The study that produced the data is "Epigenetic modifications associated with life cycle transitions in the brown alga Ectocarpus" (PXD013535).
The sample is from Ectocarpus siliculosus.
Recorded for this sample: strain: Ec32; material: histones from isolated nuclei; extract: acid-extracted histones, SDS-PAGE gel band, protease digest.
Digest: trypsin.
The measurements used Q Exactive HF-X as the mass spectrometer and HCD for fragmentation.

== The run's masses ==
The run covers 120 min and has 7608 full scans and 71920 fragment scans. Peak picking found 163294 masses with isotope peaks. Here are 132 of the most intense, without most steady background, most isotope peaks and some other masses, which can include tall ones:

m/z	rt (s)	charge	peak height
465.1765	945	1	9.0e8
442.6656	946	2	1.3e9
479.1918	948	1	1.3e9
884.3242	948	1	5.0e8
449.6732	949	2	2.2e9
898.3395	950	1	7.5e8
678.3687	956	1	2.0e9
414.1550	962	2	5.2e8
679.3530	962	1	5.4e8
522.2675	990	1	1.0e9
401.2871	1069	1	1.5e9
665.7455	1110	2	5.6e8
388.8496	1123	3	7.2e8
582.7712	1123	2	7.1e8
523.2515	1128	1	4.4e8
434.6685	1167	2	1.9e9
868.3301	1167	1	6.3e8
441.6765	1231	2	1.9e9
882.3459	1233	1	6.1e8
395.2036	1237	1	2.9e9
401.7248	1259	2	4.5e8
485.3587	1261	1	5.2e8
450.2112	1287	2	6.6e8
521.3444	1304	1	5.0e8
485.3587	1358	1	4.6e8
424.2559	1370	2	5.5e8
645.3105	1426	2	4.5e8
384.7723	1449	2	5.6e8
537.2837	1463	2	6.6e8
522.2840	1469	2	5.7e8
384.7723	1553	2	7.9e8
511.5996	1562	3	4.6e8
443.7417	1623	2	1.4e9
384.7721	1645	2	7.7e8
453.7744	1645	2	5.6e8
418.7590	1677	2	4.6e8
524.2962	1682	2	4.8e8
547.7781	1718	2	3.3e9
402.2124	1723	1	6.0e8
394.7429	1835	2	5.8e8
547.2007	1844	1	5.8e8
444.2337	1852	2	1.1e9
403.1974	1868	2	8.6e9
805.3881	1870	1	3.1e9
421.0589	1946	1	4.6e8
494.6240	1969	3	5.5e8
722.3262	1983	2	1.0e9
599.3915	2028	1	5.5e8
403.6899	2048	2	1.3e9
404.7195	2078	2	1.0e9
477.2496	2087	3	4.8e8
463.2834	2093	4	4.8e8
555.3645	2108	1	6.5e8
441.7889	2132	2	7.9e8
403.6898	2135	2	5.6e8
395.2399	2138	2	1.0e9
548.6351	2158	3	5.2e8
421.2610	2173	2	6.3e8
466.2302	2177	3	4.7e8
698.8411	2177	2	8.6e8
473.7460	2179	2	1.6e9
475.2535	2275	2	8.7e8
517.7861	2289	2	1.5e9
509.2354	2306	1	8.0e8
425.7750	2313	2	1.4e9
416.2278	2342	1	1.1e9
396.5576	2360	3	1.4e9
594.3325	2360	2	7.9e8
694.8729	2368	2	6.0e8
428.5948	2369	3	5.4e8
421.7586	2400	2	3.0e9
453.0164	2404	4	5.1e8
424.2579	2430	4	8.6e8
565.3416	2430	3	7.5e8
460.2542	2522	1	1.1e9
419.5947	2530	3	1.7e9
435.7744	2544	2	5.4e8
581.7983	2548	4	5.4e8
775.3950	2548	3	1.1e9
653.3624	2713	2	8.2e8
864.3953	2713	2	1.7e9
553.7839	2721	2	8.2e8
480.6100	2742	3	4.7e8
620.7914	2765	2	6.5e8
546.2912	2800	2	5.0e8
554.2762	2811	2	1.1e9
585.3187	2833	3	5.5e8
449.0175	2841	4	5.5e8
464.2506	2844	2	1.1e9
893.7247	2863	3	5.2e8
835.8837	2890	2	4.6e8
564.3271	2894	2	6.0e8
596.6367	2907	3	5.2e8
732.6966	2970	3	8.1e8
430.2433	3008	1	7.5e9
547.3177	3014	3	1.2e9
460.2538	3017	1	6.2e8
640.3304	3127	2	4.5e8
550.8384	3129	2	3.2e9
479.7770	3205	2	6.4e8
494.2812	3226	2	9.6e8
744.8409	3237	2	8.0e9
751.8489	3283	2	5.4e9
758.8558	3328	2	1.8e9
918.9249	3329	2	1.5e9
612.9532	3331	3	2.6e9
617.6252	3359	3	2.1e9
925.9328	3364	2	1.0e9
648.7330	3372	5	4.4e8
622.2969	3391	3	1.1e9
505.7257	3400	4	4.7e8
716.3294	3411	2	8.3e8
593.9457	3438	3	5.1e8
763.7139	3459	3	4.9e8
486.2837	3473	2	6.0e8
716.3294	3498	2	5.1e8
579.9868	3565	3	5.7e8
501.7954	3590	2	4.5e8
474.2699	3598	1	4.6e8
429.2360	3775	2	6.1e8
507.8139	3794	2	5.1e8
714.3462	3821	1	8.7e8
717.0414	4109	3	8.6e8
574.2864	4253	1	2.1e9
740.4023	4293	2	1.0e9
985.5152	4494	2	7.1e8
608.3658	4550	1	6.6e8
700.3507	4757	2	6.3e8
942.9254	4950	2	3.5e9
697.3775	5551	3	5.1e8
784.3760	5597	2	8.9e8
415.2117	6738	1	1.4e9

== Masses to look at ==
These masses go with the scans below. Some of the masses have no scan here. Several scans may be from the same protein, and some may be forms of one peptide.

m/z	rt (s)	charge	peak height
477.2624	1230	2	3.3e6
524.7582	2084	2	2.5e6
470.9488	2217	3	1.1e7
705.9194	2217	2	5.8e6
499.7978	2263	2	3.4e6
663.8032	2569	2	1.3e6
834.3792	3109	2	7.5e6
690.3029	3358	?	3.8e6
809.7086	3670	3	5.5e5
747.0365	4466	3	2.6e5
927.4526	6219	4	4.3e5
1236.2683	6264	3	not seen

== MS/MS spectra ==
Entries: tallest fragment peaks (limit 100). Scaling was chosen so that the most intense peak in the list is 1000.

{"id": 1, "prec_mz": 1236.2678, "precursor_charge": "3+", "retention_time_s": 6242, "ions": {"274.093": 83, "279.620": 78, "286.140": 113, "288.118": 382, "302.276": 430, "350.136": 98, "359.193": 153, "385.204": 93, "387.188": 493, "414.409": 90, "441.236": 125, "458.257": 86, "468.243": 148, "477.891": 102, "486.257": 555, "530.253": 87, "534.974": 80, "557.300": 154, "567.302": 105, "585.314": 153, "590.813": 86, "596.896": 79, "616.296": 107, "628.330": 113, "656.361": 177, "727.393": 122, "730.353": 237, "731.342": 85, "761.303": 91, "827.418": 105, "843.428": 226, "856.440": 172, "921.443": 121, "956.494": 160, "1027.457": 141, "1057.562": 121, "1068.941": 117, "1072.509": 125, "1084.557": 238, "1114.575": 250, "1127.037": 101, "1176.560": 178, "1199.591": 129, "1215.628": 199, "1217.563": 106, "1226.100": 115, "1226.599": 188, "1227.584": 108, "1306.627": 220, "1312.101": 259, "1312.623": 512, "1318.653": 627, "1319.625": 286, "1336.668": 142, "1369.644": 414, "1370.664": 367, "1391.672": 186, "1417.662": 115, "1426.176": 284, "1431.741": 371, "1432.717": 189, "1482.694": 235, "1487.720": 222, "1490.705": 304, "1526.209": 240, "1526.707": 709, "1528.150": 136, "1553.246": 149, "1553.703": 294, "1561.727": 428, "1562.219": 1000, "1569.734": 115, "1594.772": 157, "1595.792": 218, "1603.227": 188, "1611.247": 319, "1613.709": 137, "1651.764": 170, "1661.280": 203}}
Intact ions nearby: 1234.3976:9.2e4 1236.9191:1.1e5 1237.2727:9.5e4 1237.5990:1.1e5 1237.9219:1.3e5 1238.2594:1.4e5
Rank 1: TGEVVVAAELDGDVTSAELTVNHAEDSAVLEVC[Carbamidomethyl]HR[Methyl] (confidence 90%)
Peak labels:
y6: 827.418
y10: 1199.591
y21++: 1176.560
y22++: 1226.100
y25++: 1369.644
y26++: 1426.176
y27++: 1490.705
y28++: 1526.209
y30++: 1611.247
b3: 288.118
b4: 387.188
b5: 486.257
b6: 585.314
b7: 656.361
b8: 727.393
b9: 856.440
b11: 1084.557
b26++: 1312.101
b31++: 1561.727
y22-NH3++: 1217.563
y26-NH3++: 1417.662
b5-H2O: 468.243
b31-NH3++: 1553.246
a4: 359.193
a5: 458.257
internal GEV: 286.140
internal GEVV: 385.204
y22++ 13C: 1226.599
y28++ 13C: 1526.707
b31++ 13C: 1562.219

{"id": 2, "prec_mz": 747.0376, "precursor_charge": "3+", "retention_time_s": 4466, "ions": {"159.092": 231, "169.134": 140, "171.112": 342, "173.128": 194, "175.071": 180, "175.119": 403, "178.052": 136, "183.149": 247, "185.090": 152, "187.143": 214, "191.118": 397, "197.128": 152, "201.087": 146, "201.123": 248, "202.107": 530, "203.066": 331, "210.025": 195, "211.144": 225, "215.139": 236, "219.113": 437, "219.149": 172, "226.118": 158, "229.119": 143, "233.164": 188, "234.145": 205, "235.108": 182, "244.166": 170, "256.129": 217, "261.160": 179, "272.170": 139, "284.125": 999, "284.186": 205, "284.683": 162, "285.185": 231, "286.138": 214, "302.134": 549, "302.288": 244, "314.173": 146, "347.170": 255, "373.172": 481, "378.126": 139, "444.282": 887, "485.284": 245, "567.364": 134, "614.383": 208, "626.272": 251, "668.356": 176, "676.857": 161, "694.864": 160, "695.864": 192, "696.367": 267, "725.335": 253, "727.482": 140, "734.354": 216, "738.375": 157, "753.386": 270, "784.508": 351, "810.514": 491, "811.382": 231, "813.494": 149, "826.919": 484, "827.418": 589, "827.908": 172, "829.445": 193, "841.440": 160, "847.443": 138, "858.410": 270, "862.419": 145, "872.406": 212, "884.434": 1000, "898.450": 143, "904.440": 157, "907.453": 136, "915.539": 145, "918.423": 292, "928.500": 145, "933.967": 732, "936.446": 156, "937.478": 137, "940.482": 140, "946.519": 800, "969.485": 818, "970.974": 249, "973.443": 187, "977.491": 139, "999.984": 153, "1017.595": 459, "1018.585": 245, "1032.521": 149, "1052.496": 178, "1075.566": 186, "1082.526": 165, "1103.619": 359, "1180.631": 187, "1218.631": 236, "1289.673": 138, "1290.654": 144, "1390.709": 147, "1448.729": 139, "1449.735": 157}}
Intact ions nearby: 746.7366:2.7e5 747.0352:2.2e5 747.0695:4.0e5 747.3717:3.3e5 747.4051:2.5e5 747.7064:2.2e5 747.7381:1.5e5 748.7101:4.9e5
Rank 1: DSVAVDFDTADSTMGPLRITK (confidence 99%)
Peak labels:
y6: 727.482
y7: 784.508
y8: 915.539
y10: 1103.619
y11: 1218.631
y12: 1289.673
y13++: 695.864
y14++: 753.386
y15++: 826.919
y16++: 884.434
y17++: 933.967
y18++: 969.485
b2: 203.066
b3: 302.134
b4: 373.172
b3-H2O: 284.125
a2: 175.071
internal AVD: 286.138
internal DFD: 378.126
y13++ 13C: 696.367
y15++ 13C: 827.418

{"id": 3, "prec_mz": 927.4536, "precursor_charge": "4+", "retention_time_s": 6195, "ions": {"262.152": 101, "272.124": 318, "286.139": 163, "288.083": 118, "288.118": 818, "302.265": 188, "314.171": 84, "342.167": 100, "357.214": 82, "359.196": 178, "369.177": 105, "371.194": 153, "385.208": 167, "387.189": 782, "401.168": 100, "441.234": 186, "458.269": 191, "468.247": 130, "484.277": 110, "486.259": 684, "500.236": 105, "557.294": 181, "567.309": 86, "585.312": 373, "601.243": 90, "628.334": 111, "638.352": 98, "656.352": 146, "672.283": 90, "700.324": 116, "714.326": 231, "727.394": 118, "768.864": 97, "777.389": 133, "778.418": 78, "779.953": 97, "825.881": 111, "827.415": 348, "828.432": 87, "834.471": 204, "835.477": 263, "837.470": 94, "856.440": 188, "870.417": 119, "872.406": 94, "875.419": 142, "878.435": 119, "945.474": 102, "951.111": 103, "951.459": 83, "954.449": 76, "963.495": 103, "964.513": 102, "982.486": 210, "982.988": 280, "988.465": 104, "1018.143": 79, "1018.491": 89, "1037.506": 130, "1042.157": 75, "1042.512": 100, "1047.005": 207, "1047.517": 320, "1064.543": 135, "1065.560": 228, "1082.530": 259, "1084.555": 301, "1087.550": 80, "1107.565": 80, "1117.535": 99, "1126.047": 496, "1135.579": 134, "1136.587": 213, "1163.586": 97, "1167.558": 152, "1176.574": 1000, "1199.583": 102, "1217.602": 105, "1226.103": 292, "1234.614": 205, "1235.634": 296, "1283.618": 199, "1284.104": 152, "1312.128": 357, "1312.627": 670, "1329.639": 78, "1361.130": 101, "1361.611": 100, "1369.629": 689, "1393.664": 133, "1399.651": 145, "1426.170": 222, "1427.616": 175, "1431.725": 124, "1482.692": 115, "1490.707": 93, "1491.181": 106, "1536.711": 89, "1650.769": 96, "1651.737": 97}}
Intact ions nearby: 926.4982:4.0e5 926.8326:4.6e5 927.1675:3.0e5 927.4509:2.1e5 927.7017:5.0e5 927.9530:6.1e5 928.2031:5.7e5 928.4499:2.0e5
Same neutral mass as scan 1, at another charge. Recurring here: that scan's b26++, y6, y10, y21++, y22++, y25++, y26++ and y27++.
Rank 1: TGEVVVAAELDGDVTSAELTVNHAEDSAVLEVC[Carbamidomethyl]HR[Methyl] (confidence 98%)
Peak labels:
y5: 714.326
y6: 827.415
y10: 1199.583
y12: 1399.651
y12++: 700.324
y13: 1536.711
y13++: 768.864
y14: 1650.769
y14++: 825.881
y15++: 875.419
y17++: 982.486
y18++: 1047.005
y19++: 1082.530
y20++: 1126.047
y21++: 1176.574
y22++: 1226.103
y23++: 1283.618
y25++: 1369.629
y26++: 1426.170
y26+++: 951.111
y27++: 1490.707
b3: 288.118
b4: 387.189
b5: 486.259
b7: 656.352
b8: 727.394
b9: 856.440
b11: 1084.555
b26++: 1312.128
y20-NH3++: 1117.535
y21-H2O++: 1167.558
y22-NH3++: 1217.602
y25-NH3++: 1361.130
b4-H2O: 369.177
b5-H2O: 468.247
b6-H2O: 567.309
b7-H2O: 638.352
internal AAE: 272.124
internal GEV: 286.139
internal DGD: 288.083
internal AEL: 314.171
internal VAAE: 371.194
internal GEVV: 385.208
internal LDGD: 401.168
y17++ 13C: 982.988
b26++ 13C: 1312.627

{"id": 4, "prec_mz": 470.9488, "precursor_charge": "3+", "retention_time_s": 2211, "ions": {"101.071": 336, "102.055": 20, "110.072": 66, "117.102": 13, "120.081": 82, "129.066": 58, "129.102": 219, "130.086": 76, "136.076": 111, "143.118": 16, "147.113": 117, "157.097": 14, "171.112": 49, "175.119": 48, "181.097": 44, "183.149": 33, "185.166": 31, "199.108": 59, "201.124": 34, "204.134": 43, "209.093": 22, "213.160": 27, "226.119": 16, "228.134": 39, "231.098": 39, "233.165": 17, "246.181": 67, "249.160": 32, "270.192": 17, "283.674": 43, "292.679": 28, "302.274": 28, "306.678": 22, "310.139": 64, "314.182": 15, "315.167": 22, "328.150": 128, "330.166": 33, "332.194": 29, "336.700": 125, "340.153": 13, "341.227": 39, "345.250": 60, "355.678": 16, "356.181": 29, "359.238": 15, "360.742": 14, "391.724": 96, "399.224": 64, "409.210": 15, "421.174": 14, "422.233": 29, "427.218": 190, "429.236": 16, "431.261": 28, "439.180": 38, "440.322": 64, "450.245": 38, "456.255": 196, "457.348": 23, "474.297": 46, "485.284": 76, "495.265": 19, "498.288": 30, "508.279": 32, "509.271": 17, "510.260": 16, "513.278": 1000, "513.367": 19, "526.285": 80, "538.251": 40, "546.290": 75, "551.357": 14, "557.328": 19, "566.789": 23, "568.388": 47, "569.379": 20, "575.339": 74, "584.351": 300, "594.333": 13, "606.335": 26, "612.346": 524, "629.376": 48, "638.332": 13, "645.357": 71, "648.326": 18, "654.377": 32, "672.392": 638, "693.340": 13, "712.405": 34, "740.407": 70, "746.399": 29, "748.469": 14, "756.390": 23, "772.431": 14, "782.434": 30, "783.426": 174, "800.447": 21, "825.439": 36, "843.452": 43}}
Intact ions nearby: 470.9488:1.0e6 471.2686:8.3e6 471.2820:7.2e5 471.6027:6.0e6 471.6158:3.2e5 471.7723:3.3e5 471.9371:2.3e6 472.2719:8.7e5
Rank 1: KVIVQPTVDVQGK (confidence 90%)
Peak labels:
y1: 147.113
y2: 204.134
y3: 332.194
y4: 431.261
y5: 546.290
y6: 645.357
y7: 746.399
y8: 843.452
y8++: 422.233
b4: 440.322
b5: 568.388
y1-H2O: 129.102
y1-NH3: 130.086
y3-NH3: 315.167
y6-H2O++: 314.182
y8-H2O: 825.439
b5-NH3: 551.357
b7-H2O: 748.469
immonium Q: 101.071

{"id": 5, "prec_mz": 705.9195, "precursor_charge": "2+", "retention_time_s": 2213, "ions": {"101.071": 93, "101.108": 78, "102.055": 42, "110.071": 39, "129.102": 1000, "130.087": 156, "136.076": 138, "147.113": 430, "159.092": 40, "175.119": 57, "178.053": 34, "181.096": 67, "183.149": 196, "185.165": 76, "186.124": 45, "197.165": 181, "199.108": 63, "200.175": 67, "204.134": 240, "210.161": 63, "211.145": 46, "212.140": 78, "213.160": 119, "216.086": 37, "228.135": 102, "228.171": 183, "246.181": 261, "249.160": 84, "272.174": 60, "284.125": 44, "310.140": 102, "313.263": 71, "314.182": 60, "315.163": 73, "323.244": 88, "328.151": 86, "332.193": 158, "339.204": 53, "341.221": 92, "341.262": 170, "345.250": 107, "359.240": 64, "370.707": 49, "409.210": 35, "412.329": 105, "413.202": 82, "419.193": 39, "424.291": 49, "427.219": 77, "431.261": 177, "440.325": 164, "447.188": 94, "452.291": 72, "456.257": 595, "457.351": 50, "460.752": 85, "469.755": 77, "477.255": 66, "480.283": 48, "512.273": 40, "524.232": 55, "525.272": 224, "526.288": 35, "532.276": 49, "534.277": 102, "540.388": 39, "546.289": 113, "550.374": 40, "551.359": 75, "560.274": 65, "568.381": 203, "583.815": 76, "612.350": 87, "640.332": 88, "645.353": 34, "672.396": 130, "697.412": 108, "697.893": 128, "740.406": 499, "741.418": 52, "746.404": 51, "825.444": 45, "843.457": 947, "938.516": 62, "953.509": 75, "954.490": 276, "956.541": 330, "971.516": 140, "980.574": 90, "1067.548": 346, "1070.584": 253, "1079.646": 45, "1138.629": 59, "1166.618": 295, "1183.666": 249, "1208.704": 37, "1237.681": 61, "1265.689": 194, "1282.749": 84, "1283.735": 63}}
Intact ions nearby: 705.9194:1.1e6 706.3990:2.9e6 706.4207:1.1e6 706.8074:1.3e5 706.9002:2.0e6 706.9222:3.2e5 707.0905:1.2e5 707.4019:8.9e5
The same neutral mass as scan 4, in a different charge state and at about the same time. Recurring here: scan 4's y1, y2, y3, y4, y5, y6, y7 and y8.
Rank 1: KVIVQPTVDVQGK (confidence 99%)
Peak labels:
y1: 147.113
y2: 204.134
y3: 332.193
y4: 431.261
y5: 546.289
y6: 645.353
y7: 746.404
y8: 843.457
y9: 971.516
y10: 1070.584
y11: 1183.666
b2: 228.171
b4: 440.325
b5: 568.381
b9: 980.574
b10: 1079.646
y1-H2O: 129.102
y1-NH3: 130.087
y2-H2O: 186.124
y3-H2O: 314.182
y3-NH3: 315.163
y8-H2O: 825.444
y9-H2O: 953.509
y9-NH3: 954.490
y9-H2O++: 477.255
b2-H2O: 210.161
b2-NH3: 211.145
b3-H2O: 323.244
b5-H2O: 550.374
b5-NH3: 551.359
a1: 101.108
a2: 200.175
a3: 313.263
a4: 412.329
a5: 540.388
precursor-NH3++: 697.412
internal IVQ: 341.221
internal PTVD: 413.202
internal PTVDV: 512.273
internal PTVDVQ: 640.332
immonium Q: 101.071

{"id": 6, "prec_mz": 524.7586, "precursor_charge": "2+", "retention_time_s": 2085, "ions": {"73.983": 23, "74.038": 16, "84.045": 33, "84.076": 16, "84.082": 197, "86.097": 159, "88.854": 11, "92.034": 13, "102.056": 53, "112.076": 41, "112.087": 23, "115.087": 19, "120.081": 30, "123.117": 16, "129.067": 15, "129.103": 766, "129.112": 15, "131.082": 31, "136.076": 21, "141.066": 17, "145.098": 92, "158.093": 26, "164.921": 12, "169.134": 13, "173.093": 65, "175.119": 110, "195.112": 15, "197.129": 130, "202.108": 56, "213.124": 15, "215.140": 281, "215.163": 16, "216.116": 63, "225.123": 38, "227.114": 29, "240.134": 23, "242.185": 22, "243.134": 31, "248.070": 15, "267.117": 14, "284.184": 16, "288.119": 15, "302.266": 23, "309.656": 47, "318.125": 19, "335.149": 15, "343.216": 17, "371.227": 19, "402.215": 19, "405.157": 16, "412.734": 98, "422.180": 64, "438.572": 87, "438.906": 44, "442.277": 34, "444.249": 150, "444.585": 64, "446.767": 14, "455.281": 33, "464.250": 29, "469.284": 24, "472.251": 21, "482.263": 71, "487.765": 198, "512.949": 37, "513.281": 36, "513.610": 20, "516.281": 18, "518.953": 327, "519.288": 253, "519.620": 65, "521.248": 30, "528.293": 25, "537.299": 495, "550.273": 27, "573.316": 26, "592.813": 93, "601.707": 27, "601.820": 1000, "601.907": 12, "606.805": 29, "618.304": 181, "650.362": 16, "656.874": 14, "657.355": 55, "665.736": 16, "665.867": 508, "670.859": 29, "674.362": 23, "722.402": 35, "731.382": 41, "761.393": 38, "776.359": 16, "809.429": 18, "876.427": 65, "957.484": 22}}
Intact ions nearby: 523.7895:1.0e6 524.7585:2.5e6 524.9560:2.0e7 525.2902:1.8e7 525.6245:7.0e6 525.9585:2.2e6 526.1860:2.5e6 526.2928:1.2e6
Rank 1: TADSTMGPLR (confidence 80%)
Peak labels:
y1: 175.119
y4: 442.277
y5: 573.316
y6: 674.362
y7: 761.393
y8: 876.427
b2: 173.093
b3: 288.119
y1-NH3: 158.093
a2: 145.098
immonium L/I: 86.097
immonium R-NH3: 112.087

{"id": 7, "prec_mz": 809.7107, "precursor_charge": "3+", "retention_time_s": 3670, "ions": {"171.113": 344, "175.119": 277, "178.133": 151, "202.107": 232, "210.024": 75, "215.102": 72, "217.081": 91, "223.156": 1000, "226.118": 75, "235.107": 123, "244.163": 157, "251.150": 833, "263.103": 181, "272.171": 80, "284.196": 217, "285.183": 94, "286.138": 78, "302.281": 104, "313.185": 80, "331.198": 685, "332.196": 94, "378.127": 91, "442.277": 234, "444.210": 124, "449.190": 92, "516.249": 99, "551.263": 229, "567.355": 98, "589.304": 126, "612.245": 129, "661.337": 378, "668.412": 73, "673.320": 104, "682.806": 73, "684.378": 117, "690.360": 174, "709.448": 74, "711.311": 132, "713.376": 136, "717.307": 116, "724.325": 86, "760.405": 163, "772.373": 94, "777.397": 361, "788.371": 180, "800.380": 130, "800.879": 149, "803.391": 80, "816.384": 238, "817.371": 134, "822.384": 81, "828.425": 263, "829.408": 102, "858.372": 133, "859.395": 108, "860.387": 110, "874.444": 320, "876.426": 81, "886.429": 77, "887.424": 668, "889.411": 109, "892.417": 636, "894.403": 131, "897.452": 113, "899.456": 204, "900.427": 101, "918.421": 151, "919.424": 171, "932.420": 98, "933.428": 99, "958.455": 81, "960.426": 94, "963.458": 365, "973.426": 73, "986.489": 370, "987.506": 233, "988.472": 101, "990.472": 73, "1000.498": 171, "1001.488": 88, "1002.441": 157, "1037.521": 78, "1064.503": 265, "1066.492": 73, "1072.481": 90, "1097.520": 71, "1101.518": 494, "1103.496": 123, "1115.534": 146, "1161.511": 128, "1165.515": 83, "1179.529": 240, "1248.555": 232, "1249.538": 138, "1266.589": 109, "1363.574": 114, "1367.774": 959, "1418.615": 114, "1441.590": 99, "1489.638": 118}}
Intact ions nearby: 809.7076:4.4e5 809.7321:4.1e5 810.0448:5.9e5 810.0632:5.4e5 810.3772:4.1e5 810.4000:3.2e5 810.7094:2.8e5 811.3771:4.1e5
Rank 1: VN[Deamidated]SGRDSVAVDFDTADSTM[Oxidation]GPLR (confidence 98%)
Peak labels:
y1: 175.119
y4: 442.277
y5: 589.304
y6: 690.360
y7: 777.397
y8: 892.417
y9: 963.458
y10: 1064.503
y11: 1179.529
b2: 215.102
b7: 717.307
b8: 816.384
b9: 887.424
b9++: 444.210
b10: 986.489
b11: 1101.518
b11++: 551.263
y8-CH4SO: 828.425
y9-CH4SO: 899.456
y10-CH4SO: 1000.498
y11-CH4SO: 1115.534
y11-H2O: 1161.511
b14-NH3++: 724.325
b17-H2O++: 860.387
precursor-CH4SO+++: 788.371
internal AVD: 286.138
internal DFD: 378.127

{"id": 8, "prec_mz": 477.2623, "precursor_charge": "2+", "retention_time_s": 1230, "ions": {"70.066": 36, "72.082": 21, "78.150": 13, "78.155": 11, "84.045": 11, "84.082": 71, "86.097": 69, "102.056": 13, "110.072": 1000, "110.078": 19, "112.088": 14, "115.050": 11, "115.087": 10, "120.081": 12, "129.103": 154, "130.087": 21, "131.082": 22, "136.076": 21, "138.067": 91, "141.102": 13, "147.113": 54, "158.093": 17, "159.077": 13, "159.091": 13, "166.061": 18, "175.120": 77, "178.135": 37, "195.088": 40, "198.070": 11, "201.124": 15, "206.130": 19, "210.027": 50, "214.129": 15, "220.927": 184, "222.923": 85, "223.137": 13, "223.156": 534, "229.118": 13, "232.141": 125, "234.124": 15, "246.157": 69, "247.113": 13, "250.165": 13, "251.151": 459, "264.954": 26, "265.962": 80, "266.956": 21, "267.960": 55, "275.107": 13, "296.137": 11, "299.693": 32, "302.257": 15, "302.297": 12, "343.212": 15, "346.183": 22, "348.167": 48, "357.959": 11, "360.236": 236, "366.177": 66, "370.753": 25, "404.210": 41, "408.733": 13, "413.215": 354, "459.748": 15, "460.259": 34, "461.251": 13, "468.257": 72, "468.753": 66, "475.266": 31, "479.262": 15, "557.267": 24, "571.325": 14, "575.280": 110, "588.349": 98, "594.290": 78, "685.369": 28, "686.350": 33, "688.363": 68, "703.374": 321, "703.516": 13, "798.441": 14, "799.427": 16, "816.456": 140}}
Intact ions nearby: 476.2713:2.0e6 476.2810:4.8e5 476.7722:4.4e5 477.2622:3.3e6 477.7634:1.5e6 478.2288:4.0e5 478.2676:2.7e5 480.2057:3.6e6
Rank 1: HLDLN[Deamidated]GRK (confidence 99%)
Peak labels:
y1: 147.113
y3: 360.236
y4: 475.266
y5: 588.349
y6: 703.374
y7: 816.456
y7++: 408.733
b2: 251.151
b3: 366.177
b4: 479.262
b5: 594.290
b7++: 404.210
y1-H2O: 129.103
y1-NH3: 130.087
y3-NH3: 343.212
y5-NH3: 571.325
y6-H2O: 685.369
y6-NH3: 686.350
y7-H2O: 798.441
y7-NH3: 799.427
b3-H2O: 348.167
b4-H2O: 461.251
a2: 223.156
precursor-H2O++: 468.257
precursor-NH3++: 468.753
internal LD-CO: 201.124
internal GR: 214.129
internal LD: 229.118
immonium K-NH3: 84.082
immonium L/I: 86.097
immonium H: 110.072
immonium R-NH3: 112.088

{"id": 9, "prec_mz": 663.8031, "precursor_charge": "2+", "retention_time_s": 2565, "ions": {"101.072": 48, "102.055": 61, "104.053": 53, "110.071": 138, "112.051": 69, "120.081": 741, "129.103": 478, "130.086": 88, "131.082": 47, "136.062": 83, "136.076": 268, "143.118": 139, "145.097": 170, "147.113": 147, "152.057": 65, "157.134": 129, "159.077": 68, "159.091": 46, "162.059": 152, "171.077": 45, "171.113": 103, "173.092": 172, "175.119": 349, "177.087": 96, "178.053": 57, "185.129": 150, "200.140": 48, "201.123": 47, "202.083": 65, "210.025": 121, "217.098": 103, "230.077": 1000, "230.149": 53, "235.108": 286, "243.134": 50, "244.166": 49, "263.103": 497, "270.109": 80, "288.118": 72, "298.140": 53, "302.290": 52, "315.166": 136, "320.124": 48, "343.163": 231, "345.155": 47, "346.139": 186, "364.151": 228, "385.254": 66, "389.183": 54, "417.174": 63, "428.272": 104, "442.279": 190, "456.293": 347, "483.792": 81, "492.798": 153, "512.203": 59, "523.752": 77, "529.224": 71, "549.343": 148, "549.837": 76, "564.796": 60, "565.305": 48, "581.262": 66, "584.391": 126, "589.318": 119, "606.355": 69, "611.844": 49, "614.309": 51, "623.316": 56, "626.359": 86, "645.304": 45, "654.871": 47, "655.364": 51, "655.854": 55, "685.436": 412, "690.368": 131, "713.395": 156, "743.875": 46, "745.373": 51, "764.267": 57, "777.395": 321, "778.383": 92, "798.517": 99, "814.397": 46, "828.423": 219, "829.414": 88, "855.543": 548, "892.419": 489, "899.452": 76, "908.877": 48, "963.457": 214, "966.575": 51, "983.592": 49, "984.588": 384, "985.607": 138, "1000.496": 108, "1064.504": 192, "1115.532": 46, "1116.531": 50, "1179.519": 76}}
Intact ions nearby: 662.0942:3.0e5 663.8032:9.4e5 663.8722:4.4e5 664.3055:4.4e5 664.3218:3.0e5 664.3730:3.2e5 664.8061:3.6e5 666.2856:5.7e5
Against scan 7, this peptide measures about 1100.52 Da lighter. The peaks in common include scan 7's y4, y5, y6, y7, y8, y9, y10 and y11.
Rank 1: FDTADSTM[Oxidation]GPLR (confidence 99%)
Peak labels:
y1: 175.119
y3: 385.254
y4: 442.279
y5: 589.318
y6: 690.368
y7: 777.395
y8: 892.419
y9: 963.457
y10: 1064.504
y11: 1179.519
b2: 263.103
b3: 364.151
y6-CH4SO: 626.359
y7-CH4SO: 713.395
y8-CH4SO: 828.423
y10-H2O++: 523.752
y11-CH4SO: 1115.532
y11-H2O++: 581.262
b3-H2O: 346.139
b4-H2O: 417.174
a2: 235.108
internal DTA-H2O: 270.109
internal DTA: 288.118
immonium M: 104.053
immonium F: 120.081
y11-CH4SO 13C: 1116.531

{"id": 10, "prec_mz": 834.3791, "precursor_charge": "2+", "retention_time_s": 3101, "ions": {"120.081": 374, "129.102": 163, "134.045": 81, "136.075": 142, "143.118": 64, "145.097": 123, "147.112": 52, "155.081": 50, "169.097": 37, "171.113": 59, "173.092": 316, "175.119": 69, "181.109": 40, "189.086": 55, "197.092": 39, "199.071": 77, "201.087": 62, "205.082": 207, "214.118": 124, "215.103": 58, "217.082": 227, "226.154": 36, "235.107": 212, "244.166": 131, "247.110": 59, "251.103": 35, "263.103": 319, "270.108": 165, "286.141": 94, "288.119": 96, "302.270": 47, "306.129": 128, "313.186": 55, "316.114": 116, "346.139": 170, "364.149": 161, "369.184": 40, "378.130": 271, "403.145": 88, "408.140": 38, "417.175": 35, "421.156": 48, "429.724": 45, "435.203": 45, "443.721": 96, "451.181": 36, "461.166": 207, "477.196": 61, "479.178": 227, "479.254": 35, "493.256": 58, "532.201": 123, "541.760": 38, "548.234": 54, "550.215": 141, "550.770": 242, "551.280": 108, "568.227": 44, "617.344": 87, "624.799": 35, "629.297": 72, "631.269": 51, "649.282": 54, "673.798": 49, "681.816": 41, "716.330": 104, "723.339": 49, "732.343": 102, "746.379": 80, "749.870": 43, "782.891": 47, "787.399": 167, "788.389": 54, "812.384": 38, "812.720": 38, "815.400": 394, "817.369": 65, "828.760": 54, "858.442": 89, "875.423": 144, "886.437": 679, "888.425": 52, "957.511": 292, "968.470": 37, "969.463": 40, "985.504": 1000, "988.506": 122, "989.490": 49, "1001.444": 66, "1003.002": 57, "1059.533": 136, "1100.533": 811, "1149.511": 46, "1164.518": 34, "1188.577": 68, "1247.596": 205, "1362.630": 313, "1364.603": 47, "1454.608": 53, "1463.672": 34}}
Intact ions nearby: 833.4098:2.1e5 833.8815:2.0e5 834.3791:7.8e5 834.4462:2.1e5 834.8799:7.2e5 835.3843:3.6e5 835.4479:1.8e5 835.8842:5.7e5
Rank 1: VNSGRDSVAVDFDTAD (confidence 99%)
Peak labels:
y1: 134.045
y2: 205.082
y3: 306.129
y4: 421.156
y5: 568.227
b2: 214.118
b6: 629.297
b7: 716.330
b8: 815.400
b9: 886.437
b9++: 443.721
b10: 985.504
b10++: 493.256
b11: 1100.533
b11++: 550.770
b12: 1247.596
b13: 1362.630
b13++: 681.816
b14: 1463.672
b14++: 732.343
y3-H2O: 288.119
y4-H2O: 403.145
y5-H2O: 550.215
b2-NH3: 197.092
b10-NH3: 968.470
b11-H2O++: 541.760
b14-H2O++: 723.339
a8: 787.399
a9: 858.442
a10: 957.511
internal VA-CO: 143.118
internal TA-CO: 145.097
internal TA-H2O: 155.081
internal VA: 171.113
internal TA: 173.092
internal DT-CO: 189.086
internal DT-H2O: 199.071
internal VD: 215.103
internal DT: 217.082
internal DF-CO: 235.107
internal DF: 263.103
internal AVD: 286.141
internal FDT-H2O: 346.139
internal FDT: 364.149
internal DFD: 378.130
internal VDFD: 477.196
internal DFDT: 479.178
immonium F: 120.081

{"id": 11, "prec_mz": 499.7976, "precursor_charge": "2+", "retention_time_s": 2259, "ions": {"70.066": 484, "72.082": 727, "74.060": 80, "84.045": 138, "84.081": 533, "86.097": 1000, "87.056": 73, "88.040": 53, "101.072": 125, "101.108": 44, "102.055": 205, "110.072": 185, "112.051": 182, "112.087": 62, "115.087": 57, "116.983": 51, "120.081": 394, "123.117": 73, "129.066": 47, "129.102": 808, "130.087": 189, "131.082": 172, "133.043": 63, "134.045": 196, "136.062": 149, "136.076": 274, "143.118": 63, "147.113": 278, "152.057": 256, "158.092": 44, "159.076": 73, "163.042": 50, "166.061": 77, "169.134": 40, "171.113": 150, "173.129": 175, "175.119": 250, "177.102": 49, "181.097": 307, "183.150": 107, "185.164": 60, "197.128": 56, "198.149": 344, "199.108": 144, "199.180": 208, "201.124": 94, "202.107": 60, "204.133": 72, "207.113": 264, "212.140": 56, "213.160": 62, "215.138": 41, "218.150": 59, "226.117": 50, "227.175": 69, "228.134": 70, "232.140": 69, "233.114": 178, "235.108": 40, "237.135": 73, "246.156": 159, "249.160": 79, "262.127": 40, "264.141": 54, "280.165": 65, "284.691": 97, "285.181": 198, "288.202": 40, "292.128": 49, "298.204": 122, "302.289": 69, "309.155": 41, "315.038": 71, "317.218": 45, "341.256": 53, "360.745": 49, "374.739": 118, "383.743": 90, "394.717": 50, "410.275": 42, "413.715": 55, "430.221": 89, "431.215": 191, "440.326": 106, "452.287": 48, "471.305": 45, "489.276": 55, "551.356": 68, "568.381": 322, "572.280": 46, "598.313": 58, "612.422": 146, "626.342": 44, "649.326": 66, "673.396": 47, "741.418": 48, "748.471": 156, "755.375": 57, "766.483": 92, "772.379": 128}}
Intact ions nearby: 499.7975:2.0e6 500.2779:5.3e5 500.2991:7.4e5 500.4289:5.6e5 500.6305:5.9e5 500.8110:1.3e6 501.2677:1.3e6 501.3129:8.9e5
Relative to scan 5, this peptide measures about 412.24 Da lighter. Shared peaks include scan 5's b4 and b5. Moved by the same mass: that scan's y5 to 134.045 (y1 here), y6 to 233.114 (y2 here), y8 to 431.215 (y4 here).
Rank 1: KVIVQPTVD (confidence 95%)
Peak labels:
y1: 134.045
y2: 233.114
y4: 431.215
b3: 341.256
b4: 440.326
b5: 568.381
b5++: 284.691
b7: 766.483
b7++: 383.743
b5-NH3: 551.356
b7-H2O: 748.471
b7-H2O++: 374.739
a1: 101.108
immonium P: 70.066
immonium V: 72.082
immonium T: 74.060
immonium Q-NH3: 84.045
immonium K-NH3: 84.081
immonium L/I: 86.097
immonium D: 88.040
immonium Q: 101.072

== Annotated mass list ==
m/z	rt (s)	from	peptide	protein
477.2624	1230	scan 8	HLDLN[Deamidated]GRK	Adhesin domain-containing protein (D8LJ91)
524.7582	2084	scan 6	TADSTMGPLR (uncertain)	Adhesin domain-containing protein (D8LJ91), if the peptide is right
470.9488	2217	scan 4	KVIVQPTVDVQGK	Adhesin domain-containing protein (D8LJ91)
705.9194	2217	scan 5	KVIVQPTVDVQGK	Adhesin domain-containing protein (D8LJ91)
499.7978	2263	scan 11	KVIVQPTVD	Adhesin domain-containing protein (D8LJ91)
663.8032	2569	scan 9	FDTADSTM[Oxidation]GPLR	Adhesin domain-containing protein (D8LJ91)
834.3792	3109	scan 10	VNSGRDSVAVDFDTAD	Adhesin domain-containing protein (D8LJ91)
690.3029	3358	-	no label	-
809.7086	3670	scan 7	VN[Deamidated]SGRDSVAVDFDTADSTM[Oxidation]GPLR	Adhesin domain-containing protein (D8LJ91)
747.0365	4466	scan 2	DSVAVDFDTADSTMGPLRITK	Adhesin domain-containing protein (D8LJ91)
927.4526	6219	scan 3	TGEVVVAAELDGDVTSAELTVNHAEDSAVLEVC[Carbamidomethyl]HR[Methyl]	Adhesin domain-containing protein (D8LJ91)
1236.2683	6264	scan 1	TGEVVVAAELDGDVTSAELTVNHAEDSAVLEVC[Carbamidomethyl]HR[Methyl]	Adhesin domain-containing protein (D8LJ91)

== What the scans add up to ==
- Scans 1, 2, 3, 4, 5, 7, 8, 9, 10 and 11: 8 peptides of Adhesin domain-containing protein (Esi_0024_0144, D8LJ91). These scans cover residues 137-217 of its 292 residues. Scan 6 may belong here too.